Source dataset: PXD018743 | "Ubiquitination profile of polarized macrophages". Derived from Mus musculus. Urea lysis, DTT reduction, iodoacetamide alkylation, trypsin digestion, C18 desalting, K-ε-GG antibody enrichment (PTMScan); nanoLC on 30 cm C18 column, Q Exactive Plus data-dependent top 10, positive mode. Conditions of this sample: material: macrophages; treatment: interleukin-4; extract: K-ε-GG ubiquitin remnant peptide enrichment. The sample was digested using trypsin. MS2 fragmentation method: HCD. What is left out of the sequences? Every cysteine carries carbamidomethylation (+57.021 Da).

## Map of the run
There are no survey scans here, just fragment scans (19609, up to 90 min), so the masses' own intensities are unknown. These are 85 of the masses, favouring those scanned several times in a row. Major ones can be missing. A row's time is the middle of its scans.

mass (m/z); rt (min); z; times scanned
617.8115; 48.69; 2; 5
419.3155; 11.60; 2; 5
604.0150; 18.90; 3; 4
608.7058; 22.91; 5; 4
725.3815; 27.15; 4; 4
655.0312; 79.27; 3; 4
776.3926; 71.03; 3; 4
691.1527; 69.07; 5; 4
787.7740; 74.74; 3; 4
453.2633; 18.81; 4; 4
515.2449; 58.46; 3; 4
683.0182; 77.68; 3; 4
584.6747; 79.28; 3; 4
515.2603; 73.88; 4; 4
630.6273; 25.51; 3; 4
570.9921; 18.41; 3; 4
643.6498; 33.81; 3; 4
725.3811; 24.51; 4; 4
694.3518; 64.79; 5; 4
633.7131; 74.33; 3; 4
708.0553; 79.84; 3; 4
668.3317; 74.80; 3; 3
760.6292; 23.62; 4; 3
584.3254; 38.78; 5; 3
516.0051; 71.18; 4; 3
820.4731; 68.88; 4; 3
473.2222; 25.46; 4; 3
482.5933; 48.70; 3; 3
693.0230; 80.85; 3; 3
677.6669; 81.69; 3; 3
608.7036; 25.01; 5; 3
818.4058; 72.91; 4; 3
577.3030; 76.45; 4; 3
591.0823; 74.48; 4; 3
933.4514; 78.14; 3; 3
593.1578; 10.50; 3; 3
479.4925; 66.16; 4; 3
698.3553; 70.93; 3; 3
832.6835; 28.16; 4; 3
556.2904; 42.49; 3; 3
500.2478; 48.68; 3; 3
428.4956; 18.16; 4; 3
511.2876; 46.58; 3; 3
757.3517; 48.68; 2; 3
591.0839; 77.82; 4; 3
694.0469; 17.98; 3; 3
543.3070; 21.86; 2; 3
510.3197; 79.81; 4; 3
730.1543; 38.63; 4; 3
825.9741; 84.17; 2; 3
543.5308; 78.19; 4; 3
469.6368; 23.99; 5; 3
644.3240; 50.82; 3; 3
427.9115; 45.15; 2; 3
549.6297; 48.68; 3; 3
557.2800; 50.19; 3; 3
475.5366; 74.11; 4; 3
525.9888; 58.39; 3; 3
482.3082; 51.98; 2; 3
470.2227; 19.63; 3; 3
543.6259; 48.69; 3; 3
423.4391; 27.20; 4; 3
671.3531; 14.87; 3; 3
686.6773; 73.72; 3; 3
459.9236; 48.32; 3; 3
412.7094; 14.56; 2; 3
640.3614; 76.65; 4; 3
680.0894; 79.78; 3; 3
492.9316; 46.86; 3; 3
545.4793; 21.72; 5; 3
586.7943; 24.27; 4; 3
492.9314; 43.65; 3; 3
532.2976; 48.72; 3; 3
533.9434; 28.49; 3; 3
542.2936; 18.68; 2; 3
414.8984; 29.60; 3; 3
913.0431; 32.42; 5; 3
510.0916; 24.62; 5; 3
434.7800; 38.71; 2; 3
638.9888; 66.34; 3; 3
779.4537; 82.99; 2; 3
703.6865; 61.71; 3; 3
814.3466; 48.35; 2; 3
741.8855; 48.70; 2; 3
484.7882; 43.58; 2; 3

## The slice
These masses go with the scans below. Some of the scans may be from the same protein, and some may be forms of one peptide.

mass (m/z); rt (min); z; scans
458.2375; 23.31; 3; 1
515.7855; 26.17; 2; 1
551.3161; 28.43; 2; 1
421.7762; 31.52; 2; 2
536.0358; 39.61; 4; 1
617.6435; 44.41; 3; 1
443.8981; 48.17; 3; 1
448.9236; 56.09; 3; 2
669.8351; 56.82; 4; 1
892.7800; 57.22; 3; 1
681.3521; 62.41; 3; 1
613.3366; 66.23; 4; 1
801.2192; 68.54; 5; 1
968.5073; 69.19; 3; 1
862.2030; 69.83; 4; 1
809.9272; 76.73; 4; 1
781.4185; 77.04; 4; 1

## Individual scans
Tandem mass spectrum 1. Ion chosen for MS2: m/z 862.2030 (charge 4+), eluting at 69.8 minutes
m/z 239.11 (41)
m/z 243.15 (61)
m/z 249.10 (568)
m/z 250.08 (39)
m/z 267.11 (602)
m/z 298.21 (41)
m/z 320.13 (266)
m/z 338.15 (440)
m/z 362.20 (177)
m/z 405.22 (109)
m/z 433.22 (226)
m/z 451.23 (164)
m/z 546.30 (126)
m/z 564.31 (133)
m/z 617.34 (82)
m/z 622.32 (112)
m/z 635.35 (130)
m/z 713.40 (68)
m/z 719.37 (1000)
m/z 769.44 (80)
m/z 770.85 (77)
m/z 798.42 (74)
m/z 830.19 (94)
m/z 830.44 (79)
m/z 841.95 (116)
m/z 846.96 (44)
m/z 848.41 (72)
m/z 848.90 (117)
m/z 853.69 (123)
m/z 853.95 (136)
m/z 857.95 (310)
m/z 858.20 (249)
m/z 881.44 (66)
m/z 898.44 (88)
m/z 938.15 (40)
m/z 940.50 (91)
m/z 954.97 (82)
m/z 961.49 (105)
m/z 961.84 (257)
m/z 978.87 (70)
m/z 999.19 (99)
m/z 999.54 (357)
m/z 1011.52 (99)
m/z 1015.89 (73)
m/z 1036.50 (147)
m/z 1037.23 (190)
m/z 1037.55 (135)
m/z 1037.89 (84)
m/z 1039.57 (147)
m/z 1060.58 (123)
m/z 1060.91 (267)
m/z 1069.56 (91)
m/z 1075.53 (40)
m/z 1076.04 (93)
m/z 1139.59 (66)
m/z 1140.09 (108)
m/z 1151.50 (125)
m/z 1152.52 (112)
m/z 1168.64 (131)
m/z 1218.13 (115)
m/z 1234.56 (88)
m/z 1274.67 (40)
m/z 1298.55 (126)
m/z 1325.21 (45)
Sequences that fit:
* EHALLAYTLGVKQLIVGVNKM(+15.99)DSTEPPYSQK (99%)
Fragment matches:
mz,ion
362.20,y3 +SQK
622.32,y5 +PY
719.37,y6 +P
848.41,y7 +E
1036.50,y9 +ST
1151.50,y10 +D
1298.55,y11 +M(+15.99)
770.85,y13++ +NK
848.90,y15++ +GV
898.44,y16++ +V
954.97,y17++ +I
1011.52,y18++ +L
1075.53,y19++ +Q
1139.59,y20++ +K
961.49,y26+++
999.19,y27+++ +L
1060.58,y29+++ +AL
267.11,b2 +EH
338.15,b3 +A
451.23,b4 +L
564.31,b5 +L
635.35,b6 +A
798.42,b7 +Y
1069.56,b10 +TLG
1168.64,b11 +V
769.44,b14++ +KQL
1234.56,y11-CH4SO
249.10,b2-H2O
320.13,b3-H2O
433.22,b4-H2O
546.30,b5-H2O
617.34,b6-H2O
881.44,b8-H2O
239.11,a2
857.95,precursor-NH3++++
243.15,int NK
298.21,int ALL
858.20,precursor-NH3++++ isotope
1060.91,y29+++ isotope
1076.04,y19++ isotope
1140.09,y20++ isotope

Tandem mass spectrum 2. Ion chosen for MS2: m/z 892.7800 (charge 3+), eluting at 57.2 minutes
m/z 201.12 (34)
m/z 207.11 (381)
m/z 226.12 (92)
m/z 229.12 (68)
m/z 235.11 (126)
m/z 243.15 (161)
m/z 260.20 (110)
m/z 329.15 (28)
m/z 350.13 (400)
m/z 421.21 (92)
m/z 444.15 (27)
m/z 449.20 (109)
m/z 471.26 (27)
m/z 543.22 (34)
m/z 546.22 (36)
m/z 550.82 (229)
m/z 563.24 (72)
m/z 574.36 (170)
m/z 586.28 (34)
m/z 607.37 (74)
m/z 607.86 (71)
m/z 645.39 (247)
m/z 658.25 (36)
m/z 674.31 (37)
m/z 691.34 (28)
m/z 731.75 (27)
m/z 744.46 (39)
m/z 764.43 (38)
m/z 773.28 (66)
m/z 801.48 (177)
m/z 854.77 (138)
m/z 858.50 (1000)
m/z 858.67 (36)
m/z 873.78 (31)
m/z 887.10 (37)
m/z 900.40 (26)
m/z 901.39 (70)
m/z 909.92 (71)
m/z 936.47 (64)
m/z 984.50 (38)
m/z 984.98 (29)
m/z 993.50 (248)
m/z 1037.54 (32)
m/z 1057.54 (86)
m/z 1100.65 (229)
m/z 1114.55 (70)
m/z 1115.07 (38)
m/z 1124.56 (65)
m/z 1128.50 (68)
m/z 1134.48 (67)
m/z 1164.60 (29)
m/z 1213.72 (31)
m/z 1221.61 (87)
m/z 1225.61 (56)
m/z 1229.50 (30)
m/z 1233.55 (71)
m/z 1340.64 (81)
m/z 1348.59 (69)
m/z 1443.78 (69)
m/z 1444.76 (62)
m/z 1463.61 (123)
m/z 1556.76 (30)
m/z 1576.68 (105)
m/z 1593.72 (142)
Sequences that fit:
* SFDVNKPGCEVDDLK(+114.04)GGVAGGSILK (99%)
Fragment matches:
mz,ion
260.20,y2 +LK
574.36,y6
645.39,y7 +A
744.46,y8 +V
801.48,y9 +G
858.50,y10 +G
1100.65,y11 +K(+114.04)
550.82,y11++
1213.72,y12 +L
607.37,y12++
1443.78,y14 +DD
993.50,y19++
1057.54,y20++ +K
1221.61,y23++ +DVN
235.11,b2 +SF
350.13,b3 +D
449.20,b4 +V
563.24,b5 +N
691.34,b6 +K
1134.48,b10
1233.55,b11 +V
1348.59,b12 +D
1463.61,b13 +D
1576.68,b14 +L
909.92,b15++ +K(+114.04)
936.47,y18-NH3++
984.50,y19-H2O++
984.98,y19-NH3++
546.22,b5-NH3
674.31,b6-NH3
207.11,a2
421.21,a4
887.10,precursor-NH3+++
201.12,int SI
229.12,int EV
243.15,int NK
329.15,int DVN
444.15,int PGCE
471.26,int DLK(+114.04)
543.22,int PGCEV
586.28,int DDLK(+114.04)
658.25,int PGCEVD

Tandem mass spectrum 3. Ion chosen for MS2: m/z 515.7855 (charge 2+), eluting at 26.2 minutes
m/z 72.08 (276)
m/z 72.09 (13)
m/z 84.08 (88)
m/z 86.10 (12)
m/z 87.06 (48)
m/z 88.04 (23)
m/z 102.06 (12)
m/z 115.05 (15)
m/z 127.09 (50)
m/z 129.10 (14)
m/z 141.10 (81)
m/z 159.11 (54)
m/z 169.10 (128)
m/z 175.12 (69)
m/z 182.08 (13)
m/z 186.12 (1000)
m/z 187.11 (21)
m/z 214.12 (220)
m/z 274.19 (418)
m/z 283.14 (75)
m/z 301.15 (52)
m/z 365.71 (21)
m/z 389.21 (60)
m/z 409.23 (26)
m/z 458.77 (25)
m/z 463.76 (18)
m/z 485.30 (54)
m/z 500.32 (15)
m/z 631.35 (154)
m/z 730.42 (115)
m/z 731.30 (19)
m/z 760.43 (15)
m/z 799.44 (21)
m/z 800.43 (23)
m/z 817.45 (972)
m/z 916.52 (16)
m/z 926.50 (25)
Sequences that fit:
* NVSVK(+114.04)DVR (99%)
Fragment matches:
mz,ion
175.12,y1 +R
274.19,y2 +V
389.21,y3 +D
631.35,y4 +K(+114.04)
730.42,y5 +V
365.71,y5++
817.45,y6 +S
409.23,y6++
916.52,y7 +V
458.77,y7++
214.12,b2 +NV
301.15,b3 +S
799.44,y6-H2O
800.43,y6-NH3
283.14,b3-H2O
87.06,a1
186.12,a2
159.11,int VS-CO
169.10,int VS-H2O
187.11,int VS
72.08,immonium V
88.04,immonium D

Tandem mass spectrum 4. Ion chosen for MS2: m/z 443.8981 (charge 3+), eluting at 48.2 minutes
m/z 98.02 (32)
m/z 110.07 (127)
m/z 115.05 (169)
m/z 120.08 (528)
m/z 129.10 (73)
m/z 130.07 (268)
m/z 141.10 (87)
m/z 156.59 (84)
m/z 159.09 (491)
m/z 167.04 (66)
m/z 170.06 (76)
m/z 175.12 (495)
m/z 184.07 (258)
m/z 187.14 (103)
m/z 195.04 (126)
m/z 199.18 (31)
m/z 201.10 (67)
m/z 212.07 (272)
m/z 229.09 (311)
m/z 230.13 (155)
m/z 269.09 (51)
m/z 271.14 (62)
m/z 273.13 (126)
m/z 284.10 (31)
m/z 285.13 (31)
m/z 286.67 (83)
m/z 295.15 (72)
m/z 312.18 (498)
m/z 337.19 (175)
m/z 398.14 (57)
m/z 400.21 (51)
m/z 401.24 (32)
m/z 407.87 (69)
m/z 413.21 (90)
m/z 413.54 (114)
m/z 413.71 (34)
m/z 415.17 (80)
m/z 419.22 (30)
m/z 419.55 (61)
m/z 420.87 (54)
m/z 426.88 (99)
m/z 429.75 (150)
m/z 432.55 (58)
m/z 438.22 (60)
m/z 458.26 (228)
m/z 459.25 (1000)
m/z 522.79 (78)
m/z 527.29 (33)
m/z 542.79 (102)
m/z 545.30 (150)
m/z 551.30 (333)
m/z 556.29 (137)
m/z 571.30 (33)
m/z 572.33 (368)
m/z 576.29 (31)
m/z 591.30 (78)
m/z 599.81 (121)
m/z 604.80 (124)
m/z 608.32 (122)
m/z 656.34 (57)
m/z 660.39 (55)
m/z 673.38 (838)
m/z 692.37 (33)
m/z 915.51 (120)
Sequences that fit:
* NNWK(+114.04)TLFHR (99%)
Fragment matches:
mz,ion
175.12,y1 +R
312.18,y2 +H
156.59,y2++
459.25,y3 +F
230.13,y3++
572.33,y4 +L
286.67,y4++
673.38,y5 +T
337.19,y5++
915.51,y6 +K(+114.04)
458.26,y6++
551.30,y7++ +W
608.32,y8++ +N
229.09,b2 +NN
415.17,b3 +W
295.15,y2-NH3
656.34,y5-NH3
542.79,y7-NH3++
599.81,y8-NH3++
212.07,b2-NH3
398.14,b3-NH3
201.10,a2
438.22,precursor-NH3+++
285.13,int FH
110.07,immonium H
120.08,immonium F
159.09,immonium W

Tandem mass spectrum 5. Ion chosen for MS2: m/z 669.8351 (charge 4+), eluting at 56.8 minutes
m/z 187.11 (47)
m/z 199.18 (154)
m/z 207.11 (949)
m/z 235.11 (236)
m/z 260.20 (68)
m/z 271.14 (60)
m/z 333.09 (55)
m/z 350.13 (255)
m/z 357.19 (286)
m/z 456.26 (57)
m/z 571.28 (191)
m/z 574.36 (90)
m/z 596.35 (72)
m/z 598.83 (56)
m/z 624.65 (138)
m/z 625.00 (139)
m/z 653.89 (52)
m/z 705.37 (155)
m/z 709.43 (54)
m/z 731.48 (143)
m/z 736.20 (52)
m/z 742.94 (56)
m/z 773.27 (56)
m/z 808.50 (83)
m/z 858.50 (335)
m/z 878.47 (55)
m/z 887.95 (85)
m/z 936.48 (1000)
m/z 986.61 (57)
The same neutral mass as scan 2, at another charge and at about the same time. A modification may sit on another residue here, which would move the fragments between the two sites. The peaks in common include that scan's b2, b3, y2, y6 and y10.
Sequences that fit:
* SFDVNK(+114.04)PGCEVDDLKGGVAGGSILK (90%)
Fragment matches:
mz,ion
260.20,y2 +LK
574.36,y6
858.50,y10
887.95,y18++
936.48,y19++ +P
624.65,y19+++
705.37,y20+++ +K(+114.04)
235.11,b2 +SF
350.13,b3 +D
207.11,a2
357.19,int NK(+114.04)
456.26,int VNK(+114.04)
571.28,int DVNK(+114.04)

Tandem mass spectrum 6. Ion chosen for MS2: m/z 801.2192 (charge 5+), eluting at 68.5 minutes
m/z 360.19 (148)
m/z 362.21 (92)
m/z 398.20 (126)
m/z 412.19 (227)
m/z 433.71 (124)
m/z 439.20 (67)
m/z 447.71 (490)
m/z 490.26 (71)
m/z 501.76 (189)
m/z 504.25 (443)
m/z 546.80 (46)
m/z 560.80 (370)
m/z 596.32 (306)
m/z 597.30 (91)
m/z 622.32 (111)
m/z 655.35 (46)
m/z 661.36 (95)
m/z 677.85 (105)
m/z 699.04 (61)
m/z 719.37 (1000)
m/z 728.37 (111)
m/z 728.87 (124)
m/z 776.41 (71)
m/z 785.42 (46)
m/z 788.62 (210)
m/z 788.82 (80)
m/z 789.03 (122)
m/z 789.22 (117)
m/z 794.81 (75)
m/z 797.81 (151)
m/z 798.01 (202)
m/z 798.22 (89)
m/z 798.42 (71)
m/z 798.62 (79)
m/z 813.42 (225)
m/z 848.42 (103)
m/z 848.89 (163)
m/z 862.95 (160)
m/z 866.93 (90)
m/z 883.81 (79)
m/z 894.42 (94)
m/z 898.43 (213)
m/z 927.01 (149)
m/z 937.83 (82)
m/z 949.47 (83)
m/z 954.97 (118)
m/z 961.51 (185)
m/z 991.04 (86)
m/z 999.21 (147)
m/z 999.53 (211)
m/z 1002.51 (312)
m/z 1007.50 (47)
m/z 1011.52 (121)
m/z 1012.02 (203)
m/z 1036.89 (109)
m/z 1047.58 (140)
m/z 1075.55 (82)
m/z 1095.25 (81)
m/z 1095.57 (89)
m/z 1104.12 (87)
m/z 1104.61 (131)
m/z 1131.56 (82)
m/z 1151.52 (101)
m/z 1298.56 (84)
Relative to scan 1, this peptide measures about 556.28 Da heavier. The peaks in common include scan 1's y11, y15++, y16++, y17++, y18++, y19++, y26+++ and y27+++. Moved by the same mass, divided by the ion's charge: that scan's b3 to 894.42 (b8 here), b4 to 1007.50 (b9 here), b14++ to 1047.58 (b19++ here).
Sequences that fit:
* NGQTREHALLAYTLGVKQLIVGVNKM(+15.99)DSTEPPYSQK (99%)
Fragment matches:
mz,ion
362.21,y3 +SQK
622.32,y5 +PY
719.37,y6 +P
360.19,y6++
848.42,y7 +E
949.47,y8 +T
1151.52,y10 +DS
1298.56,y11 +M(+15.99)
848.89,y15++
898.43,y16++ +V
954.97,y17++ +I
1011.52,y18++ +L
1075.55,y19++ +Q
937.83,y25+++
961.51,y26+++ +A
999.21,y27+++ +L
1036.89,y28+++ +L
412.19,b7++
894.42,b8 +A
447.71,b8++
1007.50,b9 +L
504.25,b9++
560.80,b10++ +L
596.32,b11++ +A
677.85,b12++ +Y
728.37,b13++ +T
813.42,b15++ +LG
862.95,b16++ +V
927.01,b17++ +K
991.04,b18++ +Q
1047.58,b19++ +L
1104.12,b20++ +I
1095.25,b30+++
1002.51,y18-H2O++
439.20,b8-NH3++
797.81,precursor-NH3^5
728.87,b13++ isotope
798.01,precursor-NH3^5 isotope
798.22,precursor-NH3^5 2nd isotope
798.42,precursor-NH3^5 3rd isotope
1012.02,y18++ isotope

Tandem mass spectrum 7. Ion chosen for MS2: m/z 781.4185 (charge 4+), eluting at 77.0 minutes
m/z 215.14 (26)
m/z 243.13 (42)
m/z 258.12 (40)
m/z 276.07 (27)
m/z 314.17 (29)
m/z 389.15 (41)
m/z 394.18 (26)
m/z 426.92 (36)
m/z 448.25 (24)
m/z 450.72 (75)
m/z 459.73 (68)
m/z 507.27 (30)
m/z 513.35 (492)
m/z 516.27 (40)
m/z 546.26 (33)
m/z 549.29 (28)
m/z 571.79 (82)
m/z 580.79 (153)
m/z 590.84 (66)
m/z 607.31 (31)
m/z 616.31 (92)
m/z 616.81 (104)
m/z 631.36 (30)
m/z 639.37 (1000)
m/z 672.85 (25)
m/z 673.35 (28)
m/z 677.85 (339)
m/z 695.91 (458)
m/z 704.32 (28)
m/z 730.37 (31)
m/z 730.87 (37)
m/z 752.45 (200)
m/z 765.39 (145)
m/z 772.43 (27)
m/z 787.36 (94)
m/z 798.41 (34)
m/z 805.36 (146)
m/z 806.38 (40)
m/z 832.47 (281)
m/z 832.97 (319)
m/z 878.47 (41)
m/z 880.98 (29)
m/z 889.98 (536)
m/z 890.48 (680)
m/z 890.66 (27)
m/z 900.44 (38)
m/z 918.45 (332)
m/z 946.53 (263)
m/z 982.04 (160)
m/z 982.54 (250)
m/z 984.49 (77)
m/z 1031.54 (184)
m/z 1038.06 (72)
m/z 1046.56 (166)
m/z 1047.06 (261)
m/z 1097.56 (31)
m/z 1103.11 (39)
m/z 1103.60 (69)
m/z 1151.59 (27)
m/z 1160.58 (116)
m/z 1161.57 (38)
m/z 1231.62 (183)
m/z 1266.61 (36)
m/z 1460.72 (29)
Sequences that fit:
* KDGSASGTTLLEALDCILPPTRPTDKPLR (99%)
Fragment matches:
mz,ion
513.35,y4
590.84,y10++
639.37,y11++ +P
695.91,y12++ +L
752.45,y13++ +I
832.47,y14++ +C
889.98,y15++ +D
946.53,y16++ +L
631.36,y16+++
982.04,y17++ +A
1046.56,y18++ +E
1103.11,y19++ +L
546.26,b6
704.32,b8 +GT
805.36,b9 +T
918.45,b10 +L
459.73,b10++
1031.54,b11 +L
516.27,b11++
1160.58,b12 +E
580.79,b12++
1231.62,b13 +A
616.31,b13++
672.85,b14++ +L
730.37,b15++ +D
880.98,y15-H2O++
1038.06,y18-NH3++
787.36,b9-H2O
394.18,b9-H2O++
900.44,b10-H2O
450.72,b10-H2O++
507.27,b11-H2O++
571.79,b12-H2O++
607.31,b13-H2O++
215.14,int TL
243.13,int LE
276.07,int DC
314.17,int LEA
389.15,int LDC
616.81,b13++ isotope
730.87,b15++ isotope
832.97,y14++ isotope
890.48,y15++ isotope
982.54,y17++ isotope
1047.06,y18++ isotope
1103.60,y19++ isotope

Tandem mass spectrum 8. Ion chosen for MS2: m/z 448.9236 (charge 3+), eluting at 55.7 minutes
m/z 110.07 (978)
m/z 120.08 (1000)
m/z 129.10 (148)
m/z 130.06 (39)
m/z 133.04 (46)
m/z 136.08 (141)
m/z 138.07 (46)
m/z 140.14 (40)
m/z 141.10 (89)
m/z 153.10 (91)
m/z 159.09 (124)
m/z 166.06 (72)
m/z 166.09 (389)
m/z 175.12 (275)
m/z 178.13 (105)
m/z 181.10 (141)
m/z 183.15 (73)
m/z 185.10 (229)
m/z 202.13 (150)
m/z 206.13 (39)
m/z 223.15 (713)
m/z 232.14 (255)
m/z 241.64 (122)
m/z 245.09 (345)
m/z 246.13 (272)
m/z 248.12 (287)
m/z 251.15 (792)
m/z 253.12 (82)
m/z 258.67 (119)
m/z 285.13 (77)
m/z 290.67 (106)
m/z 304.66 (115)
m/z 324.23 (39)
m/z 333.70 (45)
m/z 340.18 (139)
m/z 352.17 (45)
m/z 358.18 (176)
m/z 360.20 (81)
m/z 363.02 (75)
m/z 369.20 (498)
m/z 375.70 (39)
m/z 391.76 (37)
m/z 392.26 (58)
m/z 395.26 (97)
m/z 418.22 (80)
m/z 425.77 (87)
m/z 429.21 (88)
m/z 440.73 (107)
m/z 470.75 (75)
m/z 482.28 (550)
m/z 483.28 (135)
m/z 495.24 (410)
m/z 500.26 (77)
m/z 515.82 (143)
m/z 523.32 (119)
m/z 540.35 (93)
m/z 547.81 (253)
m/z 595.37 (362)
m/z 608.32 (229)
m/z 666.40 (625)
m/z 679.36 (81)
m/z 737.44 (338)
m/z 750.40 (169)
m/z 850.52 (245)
Sequences that fit:
* HLPM(+15.99)IAALLHGR (99%)
Fragment matches:
mz,ion
175.12,y1 +R
232.14,y2 +G
369.20,y3 +H
185.10,y3++
482.28,y4 +L
241.64,y4++
595.37,y5 +L
666.40,y6 +A
333.70,y6++
737.44,y7 +A
850.52,y8 +I
425.77,y8++
547.81,y10++ +PM(+15.99)
251.15,b2 +HL
495.24,b4 +PM(+15.99)
248.12,b4++
608.32,b5 +I
304.66,b5++
679.36,b6 +A
340.18,b6++
750.40,b7 +A
375.70,b7++
352.17,y3-NH3
223.15,a2
245.09,int PM(+15.99)
358.18,int LPM(+15.99)
429.21,int PM(+15.99)IA
500.26,int PM(+15.99)IAA
110.07,immonium H

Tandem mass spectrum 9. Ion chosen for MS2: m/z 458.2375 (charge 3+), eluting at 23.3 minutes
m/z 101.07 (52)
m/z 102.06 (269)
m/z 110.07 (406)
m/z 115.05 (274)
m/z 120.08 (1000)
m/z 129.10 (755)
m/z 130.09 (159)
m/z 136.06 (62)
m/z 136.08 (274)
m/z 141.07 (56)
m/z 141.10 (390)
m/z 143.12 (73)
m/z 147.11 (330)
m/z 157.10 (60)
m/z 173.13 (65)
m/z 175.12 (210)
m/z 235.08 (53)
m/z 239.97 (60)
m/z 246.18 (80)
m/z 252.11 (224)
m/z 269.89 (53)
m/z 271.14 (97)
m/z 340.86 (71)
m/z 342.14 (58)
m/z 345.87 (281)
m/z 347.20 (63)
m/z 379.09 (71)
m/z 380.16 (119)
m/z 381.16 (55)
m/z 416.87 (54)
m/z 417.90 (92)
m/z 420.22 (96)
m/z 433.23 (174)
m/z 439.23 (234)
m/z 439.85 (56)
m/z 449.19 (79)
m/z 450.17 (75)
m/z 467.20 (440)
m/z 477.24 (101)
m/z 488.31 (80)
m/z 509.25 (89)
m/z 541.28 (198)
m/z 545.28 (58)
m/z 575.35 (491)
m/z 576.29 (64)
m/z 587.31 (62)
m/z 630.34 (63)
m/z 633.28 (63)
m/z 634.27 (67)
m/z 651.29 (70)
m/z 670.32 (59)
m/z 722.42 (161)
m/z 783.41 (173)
Sequences that fit:
* NHQSPSFSK(+114.04)VK (99%)
Fragment matches:
mz,ion
147.11,y1 +K
246.18,y2 +V
488.31,y3 +K(+114.04)
575.35,y4 +S
722.42,y5 +F
420.22,y10+++
252.11,b2 +NH
380.16,b3 +Q
467.20,b4 +S
651.29,b6 +PS
129.10,y1-H2O
130.09,y1-NH3
235.08,b2-NH3
449.19,b4-H2O
450.17,b4-NH3
633.28,b6-H2O
634.27,b6-NH3
101.07,immonium Q
110.07,immonium H
120.08,immonium F

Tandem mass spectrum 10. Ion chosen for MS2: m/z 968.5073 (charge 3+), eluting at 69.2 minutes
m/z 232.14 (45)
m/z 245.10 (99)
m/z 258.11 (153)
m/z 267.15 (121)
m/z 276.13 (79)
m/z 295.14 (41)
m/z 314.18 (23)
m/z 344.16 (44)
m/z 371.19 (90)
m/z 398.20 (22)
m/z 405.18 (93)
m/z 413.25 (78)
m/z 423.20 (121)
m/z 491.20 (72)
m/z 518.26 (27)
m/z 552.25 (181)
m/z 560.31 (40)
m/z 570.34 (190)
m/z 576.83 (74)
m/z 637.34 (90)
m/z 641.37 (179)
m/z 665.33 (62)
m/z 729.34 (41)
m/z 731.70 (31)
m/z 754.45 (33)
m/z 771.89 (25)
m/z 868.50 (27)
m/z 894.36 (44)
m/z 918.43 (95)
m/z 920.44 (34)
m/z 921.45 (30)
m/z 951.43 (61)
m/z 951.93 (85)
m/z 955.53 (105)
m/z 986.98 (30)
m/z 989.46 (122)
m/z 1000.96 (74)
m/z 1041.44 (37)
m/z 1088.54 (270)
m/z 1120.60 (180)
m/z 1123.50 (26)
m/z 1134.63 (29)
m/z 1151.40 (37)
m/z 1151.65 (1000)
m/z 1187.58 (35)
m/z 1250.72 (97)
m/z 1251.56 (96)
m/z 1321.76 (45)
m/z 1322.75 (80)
Sequences that fit:
* FFQELPASDSAFK(+114.04)AVPVSNIAPAAVGR (99%)
Fragment matches:
mz,ion
232.14,y2 +GR
570.34,y6
641.37,y7 +A
754.45,y8 +I
868.50,y9 +N
955.53,y10 +S
1151.65,y12 +PV
1250.72,y13 +V
1321.76,y14 +A
295.14,b2 +FF
423.20,b3 +Q
552.25,b4 +E
665.33,b5 +L
920.44,b8 +PAS
314.18,y3-NH3
1134.63,y12-NH3
267.15,a2
637.34,a5
258.11,int QE
276.13,int FQ
371.19,int QEL
398.20,int PVSN
405.18,int FQE
413.25,int K(+114.04)AV

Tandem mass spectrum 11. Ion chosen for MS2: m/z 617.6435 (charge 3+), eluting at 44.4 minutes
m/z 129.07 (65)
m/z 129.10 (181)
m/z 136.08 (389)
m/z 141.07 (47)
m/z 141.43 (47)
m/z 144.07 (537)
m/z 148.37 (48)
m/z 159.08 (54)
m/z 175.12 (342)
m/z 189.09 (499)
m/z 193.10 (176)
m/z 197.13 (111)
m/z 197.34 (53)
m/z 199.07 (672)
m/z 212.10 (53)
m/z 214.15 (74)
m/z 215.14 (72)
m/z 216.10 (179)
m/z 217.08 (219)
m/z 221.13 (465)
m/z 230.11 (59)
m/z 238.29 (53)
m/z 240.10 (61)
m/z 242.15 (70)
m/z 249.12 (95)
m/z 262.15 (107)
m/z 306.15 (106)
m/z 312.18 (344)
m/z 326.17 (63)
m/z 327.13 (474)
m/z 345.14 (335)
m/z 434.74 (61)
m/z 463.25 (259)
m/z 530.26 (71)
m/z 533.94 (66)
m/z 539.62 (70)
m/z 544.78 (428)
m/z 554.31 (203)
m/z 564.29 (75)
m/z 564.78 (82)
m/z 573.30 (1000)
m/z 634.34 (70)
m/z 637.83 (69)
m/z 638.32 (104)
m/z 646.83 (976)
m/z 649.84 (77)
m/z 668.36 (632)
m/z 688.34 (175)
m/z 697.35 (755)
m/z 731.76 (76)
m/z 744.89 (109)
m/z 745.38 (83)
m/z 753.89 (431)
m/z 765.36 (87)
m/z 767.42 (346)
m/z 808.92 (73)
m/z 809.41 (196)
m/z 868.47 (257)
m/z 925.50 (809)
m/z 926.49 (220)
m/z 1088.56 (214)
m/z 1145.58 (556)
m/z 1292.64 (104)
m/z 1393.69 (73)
Sequences that fit:
* DTQLTFGYGTVNK(+114.04)HR (99%)
Fragment matches:
mz,ion
175.12,y1 +R
312.18,y2 +H
554.31,y3 +K(+114.04)
668.36,y4 +N
767.42,y5 +V
868.47,y6 +T
434.74,y6++
925.50,y7 +G
463.25,y7++
1088.56,y8 +Y
544.78,y8++
1145.58,y9 +G
573.30,y9++
1292.64,y10 +F
646.83,y10++
1393.69,y11 +T
697.35,y11++
753.89,y12++ +L
217.08,b2 +DT
345.14,b3 +Q
326.17,y4-NH3++
564.29,y9-H2O++
564.78,y9-NH3++
637.83,y10-H2O++
638.32,y10-NH3++
688.34,y11-H2O++
744.89,y12-H2O++
745.38,y12-NH3++
808.92,y13-H2O++
809.41,y13-NH3++
199.07,b2-H2O
327.13,b3-H2O
189.09,a2
141.07,int GT-H2O
159.08,int GT
197.13,int LT-H2O
212.10,int TQ-H2O
214.15,int QL-CO
215.14,int LT
221.13,int TF-CO
230.11,int TQ
242.15,int QL
249.12,int TF
306.15,int TFG
136.08,immonium Y

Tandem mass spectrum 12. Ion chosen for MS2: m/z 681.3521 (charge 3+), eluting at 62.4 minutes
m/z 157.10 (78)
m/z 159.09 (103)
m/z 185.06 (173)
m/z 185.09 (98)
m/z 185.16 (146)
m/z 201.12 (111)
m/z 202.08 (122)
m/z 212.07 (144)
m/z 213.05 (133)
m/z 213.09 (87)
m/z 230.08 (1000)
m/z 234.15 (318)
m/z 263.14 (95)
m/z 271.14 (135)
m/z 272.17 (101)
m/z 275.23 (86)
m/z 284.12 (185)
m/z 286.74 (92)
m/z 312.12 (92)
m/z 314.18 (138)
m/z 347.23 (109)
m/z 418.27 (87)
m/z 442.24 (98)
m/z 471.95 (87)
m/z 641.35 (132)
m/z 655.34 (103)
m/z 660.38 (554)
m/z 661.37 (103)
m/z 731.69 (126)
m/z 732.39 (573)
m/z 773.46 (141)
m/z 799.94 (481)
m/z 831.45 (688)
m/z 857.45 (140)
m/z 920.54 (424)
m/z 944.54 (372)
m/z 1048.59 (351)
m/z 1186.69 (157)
Sequences that fit:
* DNVDPDSLK(+114.04)IVANEAISK (99%)
Fragment matches:
mz,ion
234.15,y2 +SK
347.23,y3 +I
418.27,y4 +A
732.39,y7 +ANE
831.45,y8 +V
944.54,y9 +I
1186.69,y10 +K(+114.04)
799.94,y14++
857.45,y15++ +D
230.08,b2 +DN
201.12,y4-NH3++
212.07,b2-H2O
213.05,b2-NH3
312.12,b3-NH3
202.08,a2
185.09,int DP-CO
213.09,int DP
655.34,int PDSLK(+114.04)

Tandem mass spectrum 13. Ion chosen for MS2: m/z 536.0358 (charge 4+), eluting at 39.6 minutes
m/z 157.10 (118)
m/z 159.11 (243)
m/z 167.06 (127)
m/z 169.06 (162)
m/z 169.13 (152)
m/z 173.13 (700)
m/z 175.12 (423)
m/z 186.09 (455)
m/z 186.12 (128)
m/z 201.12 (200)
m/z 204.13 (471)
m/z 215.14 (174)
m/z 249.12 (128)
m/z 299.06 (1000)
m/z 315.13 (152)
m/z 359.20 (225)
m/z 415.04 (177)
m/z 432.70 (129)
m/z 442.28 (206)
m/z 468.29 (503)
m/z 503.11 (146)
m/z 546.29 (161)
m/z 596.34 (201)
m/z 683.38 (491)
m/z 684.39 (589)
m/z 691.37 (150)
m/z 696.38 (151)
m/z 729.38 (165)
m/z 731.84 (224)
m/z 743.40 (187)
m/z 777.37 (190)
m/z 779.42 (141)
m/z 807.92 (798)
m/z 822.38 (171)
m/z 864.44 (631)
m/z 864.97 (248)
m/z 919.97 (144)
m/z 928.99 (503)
Sequences that fit:
* VGQEIEVRPGIVSK(+114.04)DSEGK (90%)
Fragment matches:
mz,ion
204.13,y2 +GK
777.37,y6
432.70,y7++ +S
743.40,y13++
807.92,y14++ +E
928.99,y16++ +EI
157.10,b2 +VG
186.12,y2-H2O
919.97,y16-H2O++
315.13,int GQE

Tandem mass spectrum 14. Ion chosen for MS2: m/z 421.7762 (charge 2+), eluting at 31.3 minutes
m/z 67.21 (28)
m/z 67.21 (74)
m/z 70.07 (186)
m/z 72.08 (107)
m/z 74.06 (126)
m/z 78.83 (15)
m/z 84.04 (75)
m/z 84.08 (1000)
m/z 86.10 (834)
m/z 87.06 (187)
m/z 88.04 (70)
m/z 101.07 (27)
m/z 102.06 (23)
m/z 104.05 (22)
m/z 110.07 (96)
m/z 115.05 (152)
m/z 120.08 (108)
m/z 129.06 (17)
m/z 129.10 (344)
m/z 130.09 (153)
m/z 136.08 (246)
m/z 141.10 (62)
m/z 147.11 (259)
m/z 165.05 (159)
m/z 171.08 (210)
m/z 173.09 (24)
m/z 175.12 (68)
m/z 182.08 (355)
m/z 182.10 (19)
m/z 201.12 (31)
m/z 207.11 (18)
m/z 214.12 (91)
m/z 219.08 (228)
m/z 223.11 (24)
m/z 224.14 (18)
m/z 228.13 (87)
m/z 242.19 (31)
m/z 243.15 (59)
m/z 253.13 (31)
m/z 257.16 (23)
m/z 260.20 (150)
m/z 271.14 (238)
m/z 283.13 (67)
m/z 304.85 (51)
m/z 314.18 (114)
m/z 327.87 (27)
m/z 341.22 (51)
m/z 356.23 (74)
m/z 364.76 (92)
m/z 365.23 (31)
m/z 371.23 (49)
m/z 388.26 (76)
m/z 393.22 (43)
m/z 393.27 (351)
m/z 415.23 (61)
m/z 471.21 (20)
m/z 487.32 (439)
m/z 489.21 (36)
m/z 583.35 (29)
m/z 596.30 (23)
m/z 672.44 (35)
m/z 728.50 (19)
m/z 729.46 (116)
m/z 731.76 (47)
Sequences that fit:
* KQVVQLK (50%)
* another sequence or form (50%)
Fragment matches:
mz,ion
147.11,y1 +K
260.20,y2 +L
388.26,y3 +Q
487.32,y4 +V
257.16,b2 +KQ
356.23,b3 +V
583.35,b5 +VQ
129.10,y1-H2O
130.09,y1-NH3
242.19,y2-H2O
341.22,int VQL
72.08,immonium V
84.04,immonium Q-NH3
84.08,immonium K-NH3
86.10,immonium L/I
101.07,immonium Q

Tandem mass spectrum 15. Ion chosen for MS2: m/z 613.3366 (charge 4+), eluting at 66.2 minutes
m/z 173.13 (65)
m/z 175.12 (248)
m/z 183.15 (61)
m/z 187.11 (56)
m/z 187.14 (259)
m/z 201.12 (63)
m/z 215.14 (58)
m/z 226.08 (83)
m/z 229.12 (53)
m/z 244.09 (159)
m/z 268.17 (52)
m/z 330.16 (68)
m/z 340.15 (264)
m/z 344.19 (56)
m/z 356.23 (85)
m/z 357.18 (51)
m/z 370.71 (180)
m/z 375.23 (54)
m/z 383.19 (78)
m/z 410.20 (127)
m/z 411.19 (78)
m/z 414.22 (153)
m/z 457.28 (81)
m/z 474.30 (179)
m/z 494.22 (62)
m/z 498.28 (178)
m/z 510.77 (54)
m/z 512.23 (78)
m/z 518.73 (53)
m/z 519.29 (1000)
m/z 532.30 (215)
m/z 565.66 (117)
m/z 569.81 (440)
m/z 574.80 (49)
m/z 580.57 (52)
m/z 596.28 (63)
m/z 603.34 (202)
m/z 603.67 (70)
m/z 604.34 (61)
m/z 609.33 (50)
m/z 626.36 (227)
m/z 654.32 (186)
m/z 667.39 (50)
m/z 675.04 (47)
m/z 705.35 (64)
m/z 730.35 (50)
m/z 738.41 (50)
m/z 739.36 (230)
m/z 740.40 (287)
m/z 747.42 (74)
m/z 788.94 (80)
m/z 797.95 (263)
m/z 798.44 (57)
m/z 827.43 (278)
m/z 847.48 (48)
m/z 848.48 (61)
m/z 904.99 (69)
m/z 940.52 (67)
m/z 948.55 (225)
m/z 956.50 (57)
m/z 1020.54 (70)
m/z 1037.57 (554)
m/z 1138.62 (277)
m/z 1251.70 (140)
Sequences that fit:
* QDLATLDVTK(+114.04)LTPLSHEVISR (99%)
Fragment matches:
mz,ion
175.12,y1 +R
375.23,y3 +IS
474.30,y4 +V
603.34,y5 +E
740.40,y6 +H
370.71,y6++
827.43,y7 +S
414.22,y7++
940.52,y8 +L
1037.57,y9 +P
519.29,y9++
1138.62,y10 +T
569.81,y10++
1251.70,y11 +L
626.36,y11++
747.42,y12++ +K(+114.04)
797.95,y13++ +T
532.30,y13+++
847.48,y14++ +V
904.99,y15++ +D
603.67,y15+++
675.04,y17+++ +TL
244.09,b2 +QD
357.18,b3 +L
457.28,y4-NH3
1020.54,y9-NH3
510.77,y9-NH3++
738.41,y12-H2O++
788.94,y13-H2O++
226.08,b2-H2O
340.15,b3-NH3
410.20,b4-H2O
411.19,b4-NH3
512.23,b5-NH3
739.36,b7-H2O
173.13,int VT-CO
187.14,int TL-CO
201.12,int VT
215.14,int TL
229.12,int DL
330.16,int TLD
344.19,int TK(+114.04)
356.23,int K(+114.04)L

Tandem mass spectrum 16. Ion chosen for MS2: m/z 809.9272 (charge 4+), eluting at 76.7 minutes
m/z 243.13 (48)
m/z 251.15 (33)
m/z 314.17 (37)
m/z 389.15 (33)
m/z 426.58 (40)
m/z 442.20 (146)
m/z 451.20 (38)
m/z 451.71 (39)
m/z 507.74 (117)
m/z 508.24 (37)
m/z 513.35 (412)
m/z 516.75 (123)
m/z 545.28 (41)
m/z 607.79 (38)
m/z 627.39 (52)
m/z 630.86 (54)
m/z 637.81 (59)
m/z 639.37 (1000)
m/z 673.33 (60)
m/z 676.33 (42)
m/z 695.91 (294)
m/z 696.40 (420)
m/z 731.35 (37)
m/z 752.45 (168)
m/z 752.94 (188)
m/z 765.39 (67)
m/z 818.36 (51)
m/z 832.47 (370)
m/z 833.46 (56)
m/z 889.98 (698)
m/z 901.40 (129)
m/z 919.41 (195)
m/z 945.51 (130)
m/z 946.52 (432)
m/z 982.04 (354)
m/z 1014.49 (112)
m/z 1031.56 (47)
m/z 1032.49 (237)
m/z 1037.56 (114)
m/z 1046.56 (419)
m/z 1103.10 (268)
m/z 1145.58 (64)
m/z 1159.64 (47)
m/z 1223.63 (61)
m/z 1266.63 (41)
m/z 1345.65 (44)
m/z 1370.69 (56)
Relative to scan 7, the neutral mass is about 114.03 Da heavier. Recurring here: that scan's y12++, y13++, y14++, y15++, y16++, y17++, y18++ and y19++. Moved by the same mass, divided by the ion's charge: that scan's b8 to 818.36, b9 to 919.41, b10 to 1032.49, b10++ to 516.75, b11 to 1145.58.
Sequences that fit:
* K(+114.04)DGSASGTTLLEALDCILPPTRPTDKPLR (90%)
Fragment matches:
mz,ion
513.35,y4
639.37,y11++
426.58,y11+++
695.91,y12++ +L
752.45,y13++ +I
832.47,y14++ +C
889.98,y15++ +D
946.52,y16++ +L
982.04,y17++ +A
1046.56,y18++ +E
1103.10,y19++ +L
1159.64,y20++ +L
818.36,b8
919.41,b9 +T
1032.49,b10 +L
516.75,b10++
1145.58,b11 +L
637.81,b12++ +E
1345.65,b13 +A
673.33,b13++
630.86,y11-NH3++
1037.56,y18-H2O++
901.40,b9-H2O
451.20,b9-H2O++
1014.49,b10-H2O
507.74,b10-H2O++
508.24,b10-NH3++
243.13,int LE
314.17,int LEA
389.15,int LDC
451.71,b9-H2O++ isotope

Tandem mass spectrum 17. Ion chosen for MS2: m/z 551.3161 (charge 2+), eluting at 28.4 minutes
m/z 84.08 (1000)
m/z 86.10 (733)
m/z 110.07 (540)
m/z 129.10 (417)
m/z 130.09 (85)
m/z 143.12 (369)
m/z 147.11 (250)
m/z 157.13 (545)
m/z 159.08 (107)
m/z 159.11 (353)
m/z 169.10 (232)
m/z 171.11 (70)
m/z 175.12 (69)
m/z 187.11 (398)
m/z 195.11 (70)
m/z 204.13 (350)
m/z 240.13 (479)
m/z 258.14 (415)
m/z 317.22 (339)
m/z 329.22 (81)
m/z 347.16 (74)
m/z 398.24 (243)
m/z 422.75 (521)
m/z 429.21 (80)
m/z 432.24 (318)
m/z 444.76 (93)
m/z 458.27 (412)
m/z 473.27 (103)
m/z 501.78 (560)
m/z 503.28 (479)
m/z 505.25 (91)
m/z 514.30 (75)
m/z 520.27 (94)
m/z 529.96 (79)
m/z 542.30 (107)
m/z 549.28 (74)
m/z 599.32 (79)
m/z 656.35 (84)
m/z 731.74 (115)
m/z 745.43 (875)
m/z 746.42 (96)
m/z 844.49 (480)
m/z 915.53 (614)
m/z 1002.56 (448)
Sequences that fit:
* VSAVK(+114.04)ADLGK (99%)
Fragment matches:
mz,ion
147.11,y1 +K
204.13,y2 +G
317.22,y3 +L
432.24,y4 +D
503.28,y5 +A
745.43,y6 +K(+114.04)
844.49,y7 +V
422.75,y7++
915.53,y8 +A
458.27,y8++
1002.56,y9 +S
501.78,y9++
187.11,b2 +VS
258.14,b3 +A
129.10,y1-H2O
130.09,y1-NH3
169.10,b2-H2O
240.13,b3-H2O
159.11,a2
143.12,int AV-CO
159.08,int SA
171.11,int AV
429.21,int K(+114.04)AD
542.30,int K(+114.04)ADL
84.08,immonium K-NH3
86.10,immonium L/I

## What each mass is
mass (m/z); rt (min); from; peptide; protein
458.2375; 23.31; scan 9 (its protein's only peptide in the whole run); NHQSPSFSK(+114.04)VK; Bclaf3 (rests on one peptide)
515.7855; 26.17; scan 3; NVSVK(+114.04)DVR; Eef1a1
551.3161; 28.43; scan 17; VSAVK(+114.04)ADLGK; Eif2s3x (or a close relative)
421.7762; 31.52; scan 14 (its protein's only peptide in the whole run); KQVVQLK (uncertain); Cdkl4, if the peptide is right (rests on one peptide)
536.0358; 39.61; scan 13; VGQEIEVRPGIVSK(+114.04)DSEGK; Eif2s3x
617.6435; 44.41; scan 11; DTQLTFGYGTVNK(+114.04)HR; Tmem104
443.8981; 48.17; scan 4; NNWK(+114.04)TLFHR; Tmem104
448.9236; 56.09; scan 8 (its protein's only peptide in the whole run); HLPM(+15.99)IAALLHGR; Ints1 (rests on one peptide)
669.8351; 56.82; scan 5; SFDVNK(+114.04)PGCEVDDLKGGVAGGSILK; Eif2s3x (or a close relative)
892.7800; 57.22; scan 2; SFDVNKPGCEVDDLK(+114.04)GGVAGGSILK; Eif2s3x (or a close relative)
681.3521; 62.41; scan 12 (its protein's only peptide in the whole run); DNVDPDSLK(+114.04)IVANEAISK; Slfn9 (rests on one peptide)
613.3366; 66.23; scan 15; QDLATLDVTK(+114.04)LTPLSHEVISR; Eif2s3x
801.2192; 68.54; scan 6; NGQTREHALLAYTLGVKQLIVGVNKM(+15.99)DSTEPPYSQK; Eef1a1
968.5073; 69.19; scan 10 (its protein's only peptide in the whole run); FFQELPASDSAFK(+114.04)AVPVSNIAPAAVGR; Pdxdc1 (rests on one peptide)
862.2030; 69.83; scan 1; EHALLAYTLGVKQLIVGVNKM(+15.99)DSTEPPYSQK; Eef1a1
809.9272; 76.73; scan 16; K(+114.04)DGSASGTTLLEALDCILPPTRPTDKPLR; Eef1a1
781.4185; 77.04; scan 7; KDGSASGTTLLEALDCILPPTRPTDKPLR; Eef1a1

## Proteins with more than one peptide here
- Scans 1, 3, 6, 7 and 16: 4 peptides of Elongation factor 1-alpha 1 (Eef1a1, P10126). These scans cover residues 130-165, 219-247 and 314-321 of its 462 residues.
- Scans 2, 5, 13, 15 and 17: 4 peptides of Eukaryotic translation initiation factor 2 subunit 3, X-linked (Eif2s3x, Q9Z0N1). These scans cover residues 18-38, 261-285, 290-308 and 417-426 of its 472 residues. 2 of the peptides could also come from a close relative.
- Scans 4 and 11: 2 peptides of Transmembrane protein 104 (Tmem104, Q3TB48). These scans cover residues 378-386 and 448-462 of its 496 residues.